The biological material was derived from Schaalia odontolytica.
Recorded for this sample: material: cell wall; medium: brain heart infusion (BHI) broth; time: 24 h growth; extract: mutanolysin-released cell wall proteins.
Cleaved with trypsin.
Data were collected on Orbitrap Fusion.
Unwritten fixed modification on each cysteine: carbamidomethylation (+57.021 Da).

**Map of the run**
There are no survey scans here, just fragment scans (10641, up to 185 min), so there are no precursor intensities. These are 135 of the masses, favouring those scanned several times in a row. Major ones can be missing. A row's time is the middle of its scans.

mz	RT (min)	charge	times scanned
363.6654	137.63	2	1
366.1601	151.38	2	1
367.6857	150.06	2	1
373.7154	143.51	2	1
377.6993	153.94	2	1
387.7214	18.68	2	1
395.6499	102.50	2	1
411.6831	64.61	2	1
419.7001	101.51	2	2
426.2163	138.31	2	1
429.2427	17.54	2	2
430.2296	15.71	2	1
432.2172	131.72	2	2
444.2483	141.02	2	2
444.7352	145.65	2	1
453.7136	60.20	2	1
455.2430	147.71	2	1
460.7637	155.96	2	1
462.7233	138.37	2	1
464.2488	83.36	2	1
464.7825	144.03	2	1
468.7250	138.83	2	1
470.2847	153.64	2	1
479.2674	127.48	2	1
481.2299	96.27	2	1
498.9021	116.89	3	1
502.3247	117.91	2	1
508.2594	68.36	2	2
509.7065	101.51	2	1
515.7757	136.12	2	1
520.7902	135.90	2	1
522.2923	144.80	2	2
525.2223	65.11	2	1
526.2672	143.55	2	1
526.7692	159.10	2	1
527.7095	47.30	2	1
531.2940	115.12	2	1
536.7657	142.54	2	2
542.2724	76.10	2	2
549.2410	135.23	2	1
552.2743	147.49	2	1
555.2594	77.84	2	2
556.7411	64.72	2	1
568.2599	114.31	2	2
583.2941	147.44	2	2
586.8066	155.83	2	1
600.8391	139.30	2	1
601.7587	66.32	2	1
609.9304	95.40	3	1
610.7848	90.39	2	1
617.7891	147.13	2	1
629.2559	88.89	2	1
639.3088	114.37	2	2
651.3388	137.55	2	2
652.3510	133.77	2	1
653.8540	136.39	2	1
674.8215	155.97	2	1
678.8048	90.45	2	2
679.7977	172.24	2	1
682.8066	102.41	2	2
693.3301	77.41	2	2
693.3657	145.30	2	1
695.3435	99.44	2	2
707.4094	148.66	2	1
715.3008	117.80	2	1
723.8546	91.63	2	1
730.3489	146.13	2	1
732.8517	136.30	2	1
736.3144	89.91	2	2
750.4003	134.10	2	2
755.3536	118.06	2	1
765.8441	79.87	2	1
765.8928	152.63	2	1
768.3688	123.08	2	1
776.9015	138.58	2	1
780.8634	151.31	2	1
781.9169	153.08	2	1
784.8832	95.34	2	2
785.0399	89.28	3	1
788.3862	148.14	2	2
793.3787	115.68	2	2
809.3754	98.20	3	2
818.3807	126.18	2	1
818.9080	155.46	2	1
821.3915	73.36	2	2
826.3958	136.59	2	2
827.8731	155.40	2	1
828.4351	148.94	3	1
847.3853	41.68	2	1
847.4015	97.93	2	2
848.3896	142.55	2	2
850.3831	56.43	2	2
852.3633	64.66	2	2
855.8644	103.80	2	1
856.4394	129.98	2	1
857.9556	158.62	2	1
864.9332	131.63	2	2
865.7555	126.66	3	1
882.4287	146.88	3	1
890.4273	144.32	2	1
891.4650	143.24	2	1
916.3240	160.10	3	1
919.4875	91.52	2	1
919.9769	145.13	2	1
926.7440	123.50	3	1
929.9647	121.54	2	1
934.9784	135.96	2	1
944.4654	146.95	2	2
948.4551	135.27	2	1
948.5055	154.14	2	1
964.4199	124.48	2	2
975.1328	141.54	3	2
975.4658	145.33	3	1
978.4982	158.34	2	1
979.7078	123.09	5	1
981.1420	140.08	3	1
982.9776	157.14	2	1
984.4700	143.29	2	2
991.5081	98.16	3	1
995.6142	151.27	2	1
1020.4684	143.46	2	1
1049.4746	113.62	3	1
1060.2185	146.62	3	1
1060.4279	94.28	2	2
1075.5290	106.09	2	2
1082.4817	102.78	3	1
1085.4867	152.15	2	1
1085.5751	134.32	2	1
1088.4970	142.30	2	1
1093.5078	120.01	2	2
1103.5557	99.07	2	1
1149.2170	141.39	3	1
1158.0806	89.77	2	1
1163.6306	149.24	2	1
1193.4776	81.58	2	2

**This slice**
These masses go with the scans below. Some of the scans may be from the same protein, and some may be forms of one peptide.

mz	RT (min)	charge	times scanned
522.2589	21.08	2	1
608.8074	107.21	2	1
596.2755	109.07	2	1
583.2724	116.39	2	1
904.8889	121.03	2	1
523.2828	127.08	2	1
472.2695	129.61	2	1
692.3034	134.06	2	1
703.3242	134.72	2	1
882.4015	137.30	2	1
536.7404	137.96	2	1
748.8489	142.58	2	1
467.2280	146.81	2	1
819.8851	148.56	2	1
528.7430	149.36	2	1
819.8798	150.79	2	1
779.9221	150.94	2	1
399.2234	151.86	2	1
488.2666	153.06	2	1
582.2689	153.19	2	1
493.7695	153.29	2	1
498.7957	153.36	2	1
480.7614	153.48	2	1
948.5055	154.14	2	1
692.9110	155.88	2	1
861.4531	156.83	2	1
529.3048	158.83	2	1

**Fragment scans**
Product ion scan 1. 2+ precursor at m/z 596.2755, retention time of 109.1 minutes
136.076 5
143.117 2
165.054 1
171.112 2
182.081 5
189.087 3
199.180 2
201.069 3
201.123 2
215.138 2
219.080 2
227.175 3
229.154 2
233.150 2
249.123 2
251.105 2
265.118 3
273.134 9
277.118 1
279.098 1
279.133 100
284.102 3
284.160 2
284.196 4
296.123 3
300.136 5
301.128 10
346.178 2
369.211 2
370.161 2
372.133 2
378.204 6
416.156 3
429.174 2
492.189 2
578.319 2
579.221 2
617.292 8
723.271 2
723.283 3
Best hit: GIIANPNCTTM (0.50); another sequence or form (0.50)
Source protein: Aspartate-semialdehyde dehydrogenase (asd, A0A0V8RYJ1), if the peptide is right
Peak assignments:
a2 143.117
b2 171.112
y2 251.105
b3 284.196
y6 723.283

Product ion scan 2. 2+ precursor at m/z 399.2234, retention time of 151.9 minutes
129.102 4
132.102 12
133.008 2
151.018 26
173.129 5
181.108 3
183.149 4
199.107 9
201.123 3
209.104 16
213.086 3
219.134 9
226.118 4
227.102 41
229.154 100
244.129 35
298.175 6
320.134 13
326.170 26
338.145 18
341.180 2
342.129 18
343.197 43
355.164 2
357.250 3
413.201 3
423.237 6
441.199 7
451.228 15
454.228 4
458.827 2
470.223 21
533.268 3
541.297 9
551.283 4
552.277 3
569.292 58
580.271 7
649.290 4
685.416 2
Best hit: KDPEVPL (0.98)
Source protein: Aspartate-semialdehyde dehydrogenase (asd, A0A0V8RYJ1)
Peak assignments:
y1 132.102
int. DP 213.086
b2-H2O 226.118
b2-NH3 227.102
y2 229.154
b2 244.129
int. PEV 326.170
b3 341.180
int. DPE 342.129
int. DPEV 441.199
b4 470.223
a5 541.297
b5-H2O 551.283
b5 569.292

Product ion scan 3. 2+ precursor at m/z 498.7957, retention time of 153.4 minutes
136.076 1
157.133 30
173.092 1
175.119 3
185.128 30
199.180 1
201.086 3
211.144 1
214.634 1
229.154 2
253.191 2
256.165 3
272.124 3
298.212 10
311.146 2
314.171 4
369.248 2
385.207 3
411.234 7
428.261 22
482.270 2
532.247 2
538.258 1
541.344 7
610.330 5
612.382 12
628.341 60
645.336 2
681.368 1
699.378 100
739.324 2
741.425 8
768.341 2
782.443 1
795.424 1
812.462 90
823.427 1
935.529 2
Best hit: ALLAEAPGVR (0.99)
Source protein: Aspartate-semialdehyde dehydrogenase (asd, A0A0V8RYJ1)
Peak assignments:
a2 157.133
int. AE-CO 173.092
y1 175.119
b2 185.128
int. AE 201.086
int. AEA 272.124
b3 298.212
int. LAE 314.171
b4 369.248
int. LAEA 385.207
y4-NH3 411.234
y4 428.261
y5-NH3 482.270
y6-H2O 610.330
y6 628.341
y7-H2O 681.368
y7 699.378
y8 812.462

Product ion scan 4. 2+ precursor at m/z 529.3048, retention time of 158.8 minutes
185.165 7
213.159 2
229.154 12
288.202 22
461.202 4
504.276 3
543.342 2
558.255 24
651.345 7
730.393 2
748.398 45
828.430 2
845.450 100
Best hit: VIPPFTDIR (0.85); VIPPFTDLR (0.15)
Source protein: Triosephosphate isomerase (tpiA, A0A2I1I2R8)
Peak assignments for the first candidate:
a2 185.165
b2 213.159
y2 288.202
int. PFTD 461.202
y4 504.276
int. PPFTD 558.255
y5 651.345
y6-H2O 730.393
y6 748.398
y7-NH3 828.430
y7 845.450

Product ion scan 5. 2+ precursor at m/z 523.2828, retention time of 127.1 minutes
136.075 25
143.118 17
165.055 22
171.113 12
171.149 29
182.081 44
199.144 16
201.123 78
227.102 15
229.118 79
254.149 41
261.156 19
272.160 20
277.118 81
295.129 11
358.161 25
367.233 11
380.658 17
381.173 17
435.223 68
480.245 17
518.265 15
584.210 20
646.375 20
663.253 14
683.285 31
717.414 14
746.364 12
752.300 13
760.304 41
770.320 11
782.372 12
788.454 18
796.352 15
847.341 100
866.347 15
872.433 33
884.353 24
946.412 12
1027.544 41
Best hit: AVTLPEPGVY (0.80); another sequence or form (0.20)
Source protein: Aspartate-semialdehyde dehydrogenase (asd, A0A0V8RYJ1), if the peptide is right
Peak assignments:
imm. Y 136.075
a2 143.118
b2 171.113
y1 182.081
b3-H2O 254.149
b3 272.160
b4-H2O 367.233
y4 435.223
int. PEPGV 480.245

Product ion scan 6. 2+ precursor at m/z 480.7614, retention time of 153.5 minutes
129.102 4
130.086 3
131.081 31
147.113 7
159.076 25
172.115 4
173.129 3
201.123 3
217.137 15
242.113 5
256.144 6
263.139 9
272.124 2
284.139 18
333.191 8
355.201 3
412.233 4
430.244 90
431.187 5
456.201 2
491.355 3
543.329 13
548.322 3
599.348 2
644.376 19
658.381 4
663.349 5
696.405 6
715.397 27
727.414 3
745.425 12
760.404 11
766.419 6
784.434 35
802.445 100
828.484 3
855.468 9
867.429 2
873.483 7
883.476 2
Best hit: SAGTTLPWK (0.99)
Source protein: Aspartate-semialdehyde dehydrogenase (asd, A0A0V8RYJ1)
Peak assignments:
y1-H2O 129.102
y1-NH3 130.086
a2 131.081
y1 147.113
b2 159.076
int. PW-CO 256.144
int. PW 284.139
y2 333.191
y3-H2O 412.233
y3 430.244
y4 543.329
y5 644.376
y6-H2O 727.414
y6 745.425
y7-H2O 784.434
y7 802.445
y8-H2O 855.468
y8 873.483

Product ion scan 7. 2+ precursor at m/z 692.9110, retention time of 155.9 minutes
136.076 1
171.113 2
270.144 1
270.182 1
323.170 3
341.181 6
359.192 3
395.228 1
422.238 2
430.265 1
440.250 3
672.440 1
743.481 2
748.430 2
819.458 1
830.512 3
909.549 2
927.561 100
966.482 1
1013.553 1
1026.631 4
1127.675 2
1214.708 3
Best hit: VASTVPSASLIIAR (0.99)
Source protein: Methylmalonate-semialdehyde dehydrogenase (APY09_05425, A0A0V8RSA4)
Peak assignments:
b2 171.113
b4-H2O 341.181
b4 359.192
b5-H2O 440.250
y6 672.440
y7 743.481
y8 830.512
y9-H2O 909.549
y9 927.561
y10 1026.631
y11 1127.675
y12 1214.708

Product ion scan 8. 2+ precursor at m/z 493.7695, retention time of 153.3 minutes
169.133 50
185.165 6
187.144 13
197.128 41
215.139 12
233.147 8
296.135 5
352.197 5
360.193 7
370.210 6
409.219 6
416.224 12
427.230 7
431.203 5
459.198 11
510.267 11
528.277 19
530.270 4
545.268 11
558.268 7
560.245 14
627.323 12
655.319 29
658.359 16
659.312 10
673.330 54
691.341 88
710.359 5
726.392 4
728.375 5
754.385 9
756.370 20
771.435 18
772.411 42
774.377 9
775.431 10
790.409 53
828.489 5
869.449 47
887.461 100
Best hit: VPVYTGHTL (0.99)
Source protein: Aspartate-semialdehyde dehydrogenase (asd, A0A0V8RYJ1)
Peak assignments:
a2 169.133
b2 197.128
y2-H2O 215.139
y2 233.147
int. TGH 296.135
y3-H2O 352.197
int. PVY 360.193
y3 370.210
y4-H2O 409.219
y4 427.230
int. YTGH 459.198
y5-H2O 510.267
y5 528.277
int. PVYTGH 655.319
y6-H2O 673.330
y6 691.341
a7 726.392
b7 754.385
y7 790.409
y8-H2O 869.449
y8 887.461

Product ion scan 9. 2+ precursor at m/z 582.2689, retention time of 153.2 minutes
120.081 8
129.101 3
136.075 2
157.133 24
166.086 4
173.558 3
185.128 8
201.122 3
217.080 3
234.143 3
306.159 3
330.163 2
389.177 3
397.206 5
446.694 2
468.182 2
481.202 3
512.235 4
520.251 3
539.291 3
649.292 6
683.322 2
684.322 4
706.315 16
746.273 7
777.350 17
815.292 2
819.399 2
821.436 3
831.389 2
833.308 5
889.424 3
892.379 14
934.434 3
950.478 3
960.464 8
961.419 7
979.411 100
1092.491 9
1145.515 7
Best hit: ALSDAGHDYSK (0.99)
Source protein: Triosephosphate isomerase (tpiA, A0A2I1I2R8)
Peak assignments:
y1-H2O 129.101
imm. Y 136.075
a2 157.133
b2 185.128
int. LS 201.122
y2 234.143
y7++ 389.177
y3 397.206
y8++ 446.694
y9-H2O++ 481.202
y4 512.235
y5 649.292
y6 706.315
y7 777.350
y8 892.379
y9 979.411
y10 1092.491

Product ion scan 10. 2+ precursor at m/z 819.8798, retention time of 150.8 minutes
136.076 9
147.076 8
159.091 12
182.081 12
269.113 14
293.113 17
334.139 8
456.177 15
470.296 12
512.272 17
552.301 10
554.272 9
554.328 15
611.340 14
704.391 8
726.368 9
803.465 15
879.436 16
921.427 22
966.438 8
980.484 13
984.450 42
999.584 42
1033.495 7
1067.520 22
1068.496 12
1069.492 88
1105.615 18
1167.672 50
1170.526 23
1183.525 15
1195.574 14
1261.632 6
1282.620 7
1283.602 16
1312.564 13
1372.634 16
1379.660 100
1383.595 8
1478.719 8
Best hit: AALAEDFGAETAESTR (0.90)
Source protein: Triosephosphate isomerase (tpiA, A0A2I1I2R8)
Peak assignments:
y9 921.427
y10 1068.496
y11 1183.525
y12 1312.564
y13 1383.595

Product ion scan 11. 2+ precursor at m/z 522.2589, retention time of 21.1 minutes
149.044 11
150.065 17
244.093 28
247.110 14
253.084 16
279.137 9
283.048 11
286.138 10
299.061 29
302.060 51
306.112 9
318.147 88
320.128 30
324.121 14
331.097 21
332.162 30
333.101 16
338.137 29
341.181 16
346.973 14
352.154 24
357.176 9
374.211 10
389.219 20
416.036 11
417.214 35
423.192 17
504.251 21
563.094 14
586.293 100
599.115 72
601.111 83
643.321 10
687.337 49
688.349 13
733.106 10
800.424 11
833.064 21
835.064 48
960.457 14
Best hit: AGDITPDQAR (0.80); another sequence or form (0.20)
Source protein: Aspartate-semialdehyde dehydrogenase (asd, A0A0V8RYJ1), if the peptide is right
Peak assignments:
b3 244.093
b4 357.176
y3 374.211
y5 586.293
y6 687.337
y7 800.424

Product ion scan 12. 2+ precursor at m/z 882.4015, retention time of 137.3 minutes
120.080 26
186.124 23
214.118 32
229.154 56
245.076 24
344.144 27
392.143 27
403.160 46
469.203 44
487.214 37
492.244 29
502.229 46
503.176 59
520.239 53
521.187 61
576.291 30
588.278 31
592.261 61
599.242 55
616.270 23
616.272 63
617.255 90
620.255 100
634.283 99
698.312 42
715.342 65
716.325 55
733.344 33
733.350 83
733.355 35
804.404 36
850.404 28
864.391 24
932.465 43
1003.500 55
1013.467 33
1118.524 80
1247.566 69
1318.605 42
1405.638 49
Best hit: GETASAEDAQEVCGAIR (0.99)
Source protein: Triosephosphate isomerase (tpiA, A0A2I1I2R8)
Peak assignments:
y5 576.291
y7 804.404
y8 932.465
y9 1003.500
y10 1118.524
y11 1247.566
y12 1318.605
y13 1405.638

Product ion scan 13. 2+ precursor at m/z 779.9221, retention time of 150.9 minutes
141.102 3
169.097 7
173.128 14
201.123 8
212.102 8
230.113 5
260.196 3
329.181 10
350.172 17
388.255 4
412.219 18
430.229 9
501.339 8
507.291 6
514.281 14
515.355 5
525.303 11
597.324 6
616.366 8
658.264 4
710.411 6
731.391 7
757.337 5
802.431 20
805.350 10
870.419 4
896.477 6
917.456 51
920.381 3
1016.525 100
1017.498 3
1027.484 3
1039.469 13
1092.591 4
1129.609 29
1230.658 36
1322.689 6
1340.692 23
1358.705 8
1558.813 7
Best hit: TVQTIVDADDLQIK (0.99)
Source protein: Triosephosphate isomerase (tpiA, A0A2I1I2R8)
Peak assignments:
a2 173.128
b2 201.123
int. QT-H2O 212.102
int. QT 230.113
y2 260.196
b3 329.181
y3 388.255
b4-H2O 412.219
b4 430.229
y4 501.339
b5-H2O 525.303
y5 616.366
y6 731.391
y7 802.431
y8 917.456
y9 1016.525
y10 1129.609
y11 1230.658
y12-H2O 1340.692
y12 1358.705

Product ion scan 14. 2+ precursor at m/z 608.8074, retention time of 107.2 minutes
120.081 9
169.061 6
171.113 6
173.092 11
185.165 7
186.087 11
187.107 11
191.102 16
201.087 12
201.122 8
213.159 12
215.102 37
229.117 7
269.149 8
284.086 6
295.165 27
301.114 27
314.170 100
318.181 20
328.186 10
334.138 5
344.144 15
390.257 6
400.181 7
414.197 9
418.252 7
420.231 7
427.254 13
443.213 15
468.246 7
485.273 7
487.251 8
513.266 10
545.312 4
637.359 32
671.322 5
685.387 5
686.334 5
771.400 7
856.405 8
Best hit: GQDIVVEDVATA (0.99)
Source protein: Aspartate-semialdehyde dehydrogenase (asd, A0A0V8RYJ1)
Peak assignments:
b2-NH3 169.061
y2-H2O 173.092
b2 186.087
y2 191.102
b3-NH3 284.086
b3 301.114
int. DIV 328.186
int. VED 344.144
b4 414.197
int. DIVV 427.254
int. VVED 443.213
a5 485.273
b5 513.266
y7-H2O 686.334
b8 856.405

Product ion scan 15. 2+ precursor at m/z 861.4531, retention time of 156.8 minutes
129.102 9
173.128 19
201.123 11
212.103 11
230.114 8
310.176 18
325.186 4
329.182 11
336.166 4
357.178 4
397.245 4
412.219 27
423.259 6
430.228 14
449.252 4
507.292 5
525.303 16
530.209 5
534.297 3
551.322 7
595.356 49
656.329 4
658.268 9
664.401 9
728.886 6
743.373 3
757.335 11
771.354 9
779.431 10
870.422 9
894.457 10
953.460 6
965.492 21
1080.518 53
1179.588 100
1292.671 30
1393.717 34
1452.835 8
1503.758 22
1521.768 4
Against scan 13, this peptide measures about 163.06 Da heavier. Recurring here: that scan's b2, b3 and b4. Shifted by that mass: that scan's y2 to 423.259 (y3 here), y3 to 551.322 (y4 here), y4 to 664.401 (y5 here), y5 to 779.431 (y6 here), y6 to 894.457 (y7 here).
Best hit: TVQTIVDADDLQIKY (0.99)
Source protein: Triosephosphate isomerase (tpiA, A0A2I1I2R8)
Peak assignments:
a2 173.128
b2 201.123
int. QT-H2O 212.103
int. QT 230.114
y2 310.176
b3 329.182
int. DLQ 357.178
b4-H2O 412.219
y3 423.259
b4 430.228
b5-H2O 525.303
y4-NH3 534.297
y4 551.322
y5 664.401
y6 779.431
y7 894.457
y8 965.492
y9 1080.518
y10 1179.588
y11 1292.671
y12 1393.717
y13-H2O 1503.758
y13 1521.768

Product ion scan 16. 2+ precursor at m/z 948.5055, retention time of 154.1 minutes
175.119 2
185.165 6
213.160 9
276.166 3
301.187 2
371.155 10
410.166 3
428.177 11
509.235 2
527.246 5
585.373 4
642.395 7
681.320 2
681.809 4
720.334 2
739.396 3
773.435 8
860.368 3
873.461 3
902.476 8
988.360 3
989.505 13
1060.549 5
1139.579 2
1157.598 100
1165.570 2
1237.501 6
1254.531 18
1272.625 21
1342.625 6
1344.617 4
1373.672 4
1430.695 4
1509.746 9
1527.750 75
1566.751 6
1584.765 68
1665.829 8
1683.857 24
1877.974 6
Best hit: IVVGPGTDPASEMGPVITR (0.90)
Source protein: Methylmalonate-semialdehyde dehydrogenase (APY09_05425, A0A0V8RSA4)
Peak assignments:
y1 175.119
a2 185.165
b2 213.160
y2 276.166
int. PGTD 371.155
y5 585.373
y6 642.395
b8 739.396
y7 773.435
y8 902.476
y9 989.505
y10 1060.549
y11-H2O 1139.579
y11 1157.598
y12 1272.625
y13 1373.672
y14 1430.695
y15-H2O 1509.746
y15 1527.750
y16-H2O 1566.751
y16 1584.765
y17-H2O 1665.829
y17 1683.857

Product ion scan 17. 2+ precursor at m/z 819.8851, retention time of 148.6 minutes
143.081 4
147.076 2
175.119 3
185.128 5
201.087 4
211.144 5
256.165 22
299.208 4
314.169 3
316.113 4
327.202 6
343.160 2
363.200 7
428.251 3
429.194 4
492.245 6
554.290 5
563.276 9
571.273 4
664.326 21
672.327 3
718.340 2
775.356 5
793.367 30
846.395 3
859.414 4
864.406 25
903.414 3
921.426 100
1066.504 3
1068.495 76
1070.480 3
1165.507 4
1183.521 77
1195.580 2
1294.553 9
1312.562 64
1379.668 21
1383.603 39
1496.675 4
Same precursor as scan 10, but 2 min earlier. Shared peaks include that scan's y9, y10, y11, y12 and y13.
Best hit: AALAEDFGAETAESTR (0.99)
Source protein: Triosephosphate isomerase (tpiA, A0A2I1I2R8)
Peak assignments:
b2 143.081
y1 175.119
int. AL 185.128
int. AE 201.087
b3 256.165
a4 299.208
int. LAE 314.169
int. AED 316.113
b4 327.202
y3 363.200
y4 492.245
y5 563.276
b6 571.273
y6 664.326
b7 718.340
b8 775.356
y7 793.367
b9 846.395
y8 864.406
y9-H2O 903.414
y9 921.426
y10 1068.495
y11-H2O 1165.507
y11 1183.521
y12-H2O 1294.553
y12 1312.562
y13 1383.603
y14 1496.675

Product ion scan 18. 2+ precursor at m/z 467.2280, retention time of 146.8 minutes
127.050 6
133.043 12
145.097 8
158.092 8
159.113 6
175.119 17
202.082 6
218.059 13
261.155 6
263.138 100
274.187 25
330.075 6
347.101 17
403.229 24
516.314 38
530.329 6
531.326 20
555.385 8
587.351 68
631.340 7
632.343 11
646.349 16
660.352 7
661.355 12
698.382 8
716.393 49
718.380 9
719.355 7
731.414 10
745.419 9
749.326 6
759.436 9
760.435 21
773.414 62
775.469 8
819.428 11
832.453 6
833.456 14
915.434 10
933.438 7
Best hit: CGEALEVR (0.99)
Source protein: Triosephosphate isomerase (tpiA, A0A2I1I2R8)
Peak assignments:
a1 133.043
y1-NH3 158.092
y1 175.119
b2 218.059
y2 274.187
b3 347.101
y3 403.229
y4 516.314
y5 587.351
y6-H2O 698.382
y6 716.393
y7 773.414

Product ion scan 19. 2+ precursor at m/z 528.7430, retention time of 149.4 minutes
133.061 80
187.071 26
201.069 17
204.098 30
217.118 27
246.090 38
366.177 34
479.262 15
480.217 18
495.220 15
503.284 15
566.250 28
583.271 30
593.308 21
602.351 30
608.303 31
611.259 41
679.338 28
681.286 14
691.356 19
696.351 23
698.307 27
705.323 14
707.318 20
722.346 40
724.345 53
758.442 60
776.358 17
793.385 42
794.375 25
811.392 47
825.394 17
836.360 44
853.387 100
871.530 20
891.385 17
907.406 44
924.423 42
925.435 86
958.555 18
Best hit: MNLDHLEAN (0.99)
Source protein: Triosephosphate isomerase (tpiA, A0A2I1I2R8)
Peak assignments:
y1 133.061
y2-NH3 187.071
y2 204.098
b2 246.090
int. LDH 366.177
int. LDHL 479.262
int. NLDH 480.217
int. DHLE 495.220
b5 611.259
y6-NH3 681.286
a6 696.351
y6 698.307
b6-NH3 707.318
b6 724.345
y7-H2O 793.385
y7 811.392
a7 825.394
b7-NH3 836.360
b7 853.387
b8 924.423
y8 925.435

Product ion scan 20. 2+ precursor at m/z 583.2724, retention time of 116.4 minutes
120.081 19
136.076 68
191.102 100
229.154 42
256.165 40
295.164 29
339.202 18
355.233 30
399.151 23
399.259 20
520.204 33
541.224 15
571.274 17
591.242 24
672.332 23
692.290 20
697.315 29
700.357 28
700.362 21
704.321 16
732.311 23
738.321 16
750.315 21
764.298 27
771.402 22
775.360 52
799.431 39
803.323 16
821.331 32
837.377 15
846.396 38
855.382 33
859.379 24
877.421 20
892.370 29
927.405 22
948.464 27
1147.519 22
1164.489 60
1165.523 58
Relative to scan 17, this peptide measures about 473.23 Da lighter. Recurring here: scan 17's b3, b6, b8 and b9. Shifted by that mass: scan 17's y6 to 191.102 (y2 here).
Best hit: AALAEDFGAETA (0.90)
Source protein: Triosephosphate isomerase (tpiA, A0A2I1I2R8)
Peak assignments:
imm. F 120.081
y2 191.102
b3 256.165
b6 571.274
y7-H2O 692.290
b8 775.360
y8-H2O 821.331
b9 846.396
y9-H2O 892.370

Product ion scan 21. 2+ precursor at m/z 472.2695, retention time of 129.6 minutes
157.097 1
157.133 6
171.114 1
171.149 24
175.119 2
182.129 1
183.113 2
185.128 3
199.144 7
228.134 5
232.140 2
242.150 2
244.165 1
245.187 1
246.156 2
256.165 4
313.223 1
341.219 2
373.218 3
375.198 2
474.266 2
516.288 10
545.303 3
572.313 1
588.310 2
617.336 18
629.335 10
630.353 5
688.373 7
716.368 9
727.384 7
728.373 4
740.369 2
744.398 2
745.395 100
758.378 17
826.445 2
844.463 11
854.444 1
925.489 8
Best hit: VVGATGQVGR (0.99)
Source protein: Aspartate-semialdehyde dehydrogenase (asd, A0A0V8RYJ1)
Peak assignments:
int. VG 157.097
a2 171.149
y1 175.119
b2 199.144
int. QV 228.134
y2 232.140
b3 256.165
y5 516.288
y6 617.336
y7 688.373
y8-H2O 727.384
y8-NH3 728.373
y8 745.395
y9-H2O 826.445
y9 844.463

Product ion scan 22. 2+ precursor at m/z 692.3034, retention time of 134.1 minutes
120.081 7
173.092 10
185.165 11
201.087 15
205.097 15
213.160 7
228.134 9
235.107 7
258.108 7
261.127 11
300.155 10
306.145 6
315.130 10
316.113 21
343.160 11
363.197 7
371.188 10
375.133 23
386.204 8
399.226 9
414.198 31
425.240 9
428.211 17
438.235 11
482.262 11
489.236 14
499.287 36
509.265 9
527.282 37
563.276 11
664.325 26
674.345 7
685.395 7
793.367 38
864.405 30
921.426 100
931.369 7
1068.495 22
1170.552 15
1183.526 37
Relative to scan 10, this peptide measures about 255.15 Da lighter. Recurring here: that scan's y9, y10 and y11.
Best hit: AEDFGAETAESTR (0.99)
Source protein: Triosephosphate isomerase (tpiA, A0A2I1I2R8)
Peak assignments:
imm. F 120.081
a2 173.092
b2 201.087
int. FG 205.097
int. GAE 258.108
b3 316.113
y3 363.197
y5 563.276
y6 664.325
y7 793.367
y8 864.405
y9 921.426
y10 1068.495
y11 1183.526

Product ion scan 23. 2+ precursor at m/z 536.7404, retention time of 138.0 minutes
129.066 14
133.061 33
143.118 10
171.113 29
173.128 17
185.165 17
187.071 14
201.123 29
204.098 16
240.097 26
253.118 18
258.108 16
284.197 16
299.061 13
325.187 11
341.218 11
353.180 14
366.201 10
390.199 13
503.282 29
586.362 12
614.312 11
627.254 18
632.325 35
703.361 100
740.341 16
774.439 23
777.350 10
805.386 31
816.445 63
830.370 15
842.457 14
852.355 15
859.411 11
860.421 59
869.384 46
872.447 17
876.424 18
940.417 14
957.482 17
Relative to scan 19, the neutral mass is about 15.99 Da heavier. The peaks in common include that scan's y1 and y2. Shifted by that mass: scan 19's b5 to 627.254, b6 to 740.341, b7 to 869.384, b8 to 940.417.
Best hit: M(ox)NLDHLEAN (0.95)
Source protein: Triosephosphate isomerase (tpiA, A0A2I1I2R8)
Peak assignments:
y1 133.061
y2-NH3 187.071
y2 204.098
b5 627.254
b6 740.341
b7-CH4SO 805.386
b7-NH3 852.355
b7 869.384
b8-CH4SO 876.424
b8 940.417

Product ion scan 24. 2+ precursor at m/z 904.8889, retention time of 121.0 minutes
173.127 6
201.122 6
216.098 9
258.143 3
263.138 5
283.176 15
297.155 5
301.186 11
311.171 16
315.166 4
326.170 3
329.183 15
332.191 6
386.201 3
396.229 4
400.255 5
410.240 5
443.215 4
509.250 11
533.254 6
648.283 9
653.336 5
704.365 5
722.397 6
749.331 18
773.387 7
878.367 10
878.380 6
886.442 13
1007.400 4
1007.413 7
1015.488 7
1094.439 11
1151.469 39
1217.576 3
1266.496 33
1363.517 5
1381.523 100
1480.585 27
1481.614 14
Best hit: AGSIVDDGSEETDEEQK (0.99)
Source protein: Aspartate-semialdehyde dehydrogenase (asd, A0A0V8RYJ1)
Peak assignments:
int. SI-CO 173.127
int. SI 201.122
b3 216.098
y2-NH3 258.143
a4 301.186
b4-H2O 311.171
b4 329.183
y3-H2O 386.201
b5-H2O 410.240
int. IVDD 443.215
y4 533.254
y5 648.283
y6 749.331
y7 878.367
y8 1007.413
y9 1094.439
y10 1151.469
y11 1266.496
y12-H2O 1363.517
y12 1381.523
y13 1480.585

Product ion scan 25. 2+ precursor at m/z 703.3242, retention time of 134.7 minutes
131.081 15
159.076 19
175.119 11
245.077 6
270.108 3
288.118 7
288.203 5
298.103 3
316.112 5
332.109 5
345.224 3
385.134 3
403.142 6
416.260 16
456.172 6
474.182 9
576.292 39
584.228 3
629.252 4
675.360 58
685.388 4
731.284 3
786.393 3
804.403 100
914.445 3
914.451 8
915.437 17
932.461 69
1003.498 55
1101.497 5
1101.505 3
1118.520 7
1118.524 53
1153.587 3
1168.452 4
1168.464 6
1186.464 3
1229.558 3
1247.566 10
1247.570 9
Compared with scan 12, the neutral mass is about 358.15 Da lighter. Recurring here: that scan's y5, y7, y8, y9, y10 and y11.
Best hit: SAEDAQEVCGAIR (0.99)
Source protein: Triosephosphate isomerase (tpiA, A0A2I1I2R8)
Peak assignments:
a2 131.081
b2 159.076
y1 175.119
int. ED 245.077
b3-H2O 270.108
b3 288.118
y2 288.203
int. AED-H2O 298.103
int. AED 316.112
b4-H2O 385.134
b4 403.142
y4 416.260
b5-H2O 456.172
b5 474.182
y5 576.292
b6-H2O 584.228
y6 675.360
b7 731.284
y7-H2O 786.393
y7 804.403
y8-H2O 914.451
y8-NH3 915.437
y8 932.461
y9 1003.498
y10-NH3 1101.497
y10 1118.524
y11-H2O 1229.558
y11 1247.570

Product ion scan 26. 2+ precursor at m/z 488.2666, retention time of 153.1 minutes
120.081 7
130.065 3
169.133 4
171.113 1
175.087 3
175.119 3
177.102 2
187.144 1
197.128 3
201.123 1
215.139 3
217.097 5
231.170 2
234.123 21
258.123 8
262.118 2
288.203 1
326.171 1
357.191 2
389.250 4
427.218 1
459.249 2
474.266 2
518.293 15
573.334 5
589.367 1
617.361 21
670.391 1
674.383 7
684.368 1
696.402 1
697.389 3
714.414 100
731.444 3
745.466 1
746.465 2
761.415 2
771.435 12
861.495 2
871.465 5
Best hit: NFPVETIR (0.99)
Source protein: Aspartate-semialdehyde dehydrogenase (asd, A0A0V8RYJ1)
Peak assignments:
imm. F 120.081
int. PV-CO 169.133
y1 175.119
int. TI-CO 187.144
int. PV 197.128
int. TI 215.139
a2 234.123
b2 262.118
y2 288.203
int. PVE 326.171
y3 389.250
int. PVET 427.218
y4 518.293
y5 617.361
y6-H2O 696.402
y6-NH3 697.389
y6 714.414

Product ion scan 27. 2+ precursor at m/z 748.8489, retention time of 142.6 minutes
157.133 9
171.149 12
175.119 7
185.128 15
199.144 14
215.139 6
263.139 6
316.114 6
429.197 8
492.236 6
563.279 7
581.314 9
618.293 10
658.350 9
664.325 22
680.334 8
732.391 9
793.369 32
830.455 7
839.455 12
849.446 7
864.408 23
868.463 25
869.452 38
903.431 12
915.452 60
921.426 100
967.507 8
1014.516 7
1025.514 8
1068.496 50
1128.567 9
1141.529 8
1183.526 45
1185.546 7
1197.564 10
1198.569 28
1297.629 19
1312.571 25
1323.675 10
Relative to scan 22, the neutral mass is about 113.09 Da heavier. Shared peaks include scan 22's y5, y6, y7, y8, y9, y10 and y11. Moved by the same mass: scan 22's b3 to 429.197 (b4 here).
Best hit: LAEDFGAETAESTR (0.99)
Source protein: Triosephosphate isomerase (tpiA, A0A2I1I2R8)
Peak assignments:
a2 157.133
y1 175.119
b2 185.128
int. AED 316.114
b4 429.197
y4 492.236
y5 563.279
y6 664.325
y7 793.369
y8 864.408
y9 921.426
y10 1068.496
y11 1183.526
y12 1312.571

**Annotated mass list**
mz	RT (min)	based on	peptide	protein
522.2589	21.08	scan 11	AGDITPDQAR (uncertain)	asd, if the peptide is right
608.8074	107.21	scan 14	GQDIVVEDVATA	asd
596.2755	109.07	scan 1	GIIANPNCTTM (uncertain)	asd, if the peptide is right
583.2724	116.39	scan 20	AALAEDFGAETA	tpiA
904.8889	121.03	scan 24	AGSIVDDGSEETDEEQK	asd
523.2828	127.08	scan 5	AVTLPEPGVY (uncertain)	asd, if the peptide is right
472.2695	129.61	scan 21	VVGATGQVGR	asd
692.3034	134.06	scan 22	AEDFGAETAESTR	tpiA
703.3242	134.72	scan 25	SAEDAQEVCGAIR	tpiA
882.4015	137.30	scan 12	GETASAEDAQEVCGAIR	tpiA
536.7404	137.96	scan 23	M(ox)NLDHLEAN	tpiA
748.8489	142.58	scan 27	LAEDFGAETAESTR	tpiA
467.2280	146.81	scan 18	CGEALEVR	tpiA
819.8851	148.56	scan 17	AALAEDFGAETAESTR	tpiA
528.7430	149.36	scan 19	MNLDHLEAN	tpiA
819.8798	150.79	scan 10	AALAEDFGAETAESTR	tpiA
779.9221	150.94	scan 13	TVQTIVDADDLQIK	tpiA
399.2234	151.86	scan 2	KDPEVPL	asd
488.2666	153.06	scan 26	NFPVETIR	asd
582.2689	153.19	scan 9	ALSDAGHDYSK	tpiA
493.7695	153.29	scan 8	VPVYTGHTL	asd
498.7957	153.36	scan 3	ALLAEAPGVR	asd
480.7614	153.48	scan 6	SAGTTLPWK	asd
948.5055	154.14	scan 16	IVVGPGTDPASEMGPVITR	Methylmalonate-semialdehyde dehydrogenase (A0A0V8RSA4)
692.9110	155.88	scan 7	VASTVPSASLIIAR	Methylmalonate-semialdehyde dehydrogenase (A0A0V8RSA4)
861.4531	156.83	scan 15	TVQTIVDADDLQIKY	tpiA
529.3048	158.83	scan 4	VIPPFTDIR	tpiA

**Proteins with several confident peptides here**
- Scans 2, 3, 6, 8, 14, 21, 24 and 26: 8 peptides of Aspartate-semialdehyde dehydrogenase (asd, A0A0V8RYJ1). These scans cover residues 8-17, 27-34, 41-61, 101-107, 213-229, 252-260 and 277-286 of its 348 residues. Scans 1, 5 and 11 may belong here too.
- Scans 4, 9, 10, 12, 13, 15, 17, 18, 19, 20, 22, 23, 25 and 27: 12 peptides of Triosephosphate isomerase (tpiA, A0A2I1I2R8). These scans cover residues 13-21, 30-40, 45-68, 134-141 and 182-214 of its 258 residues.
- Scans 7 and 16: 2 peptides of Methylmalonate-semialdehyde dehydrogenase (APY09_05425, A0A0V8RSA4). These scans cover residues 173-186 and 307-325 of its 500 residues.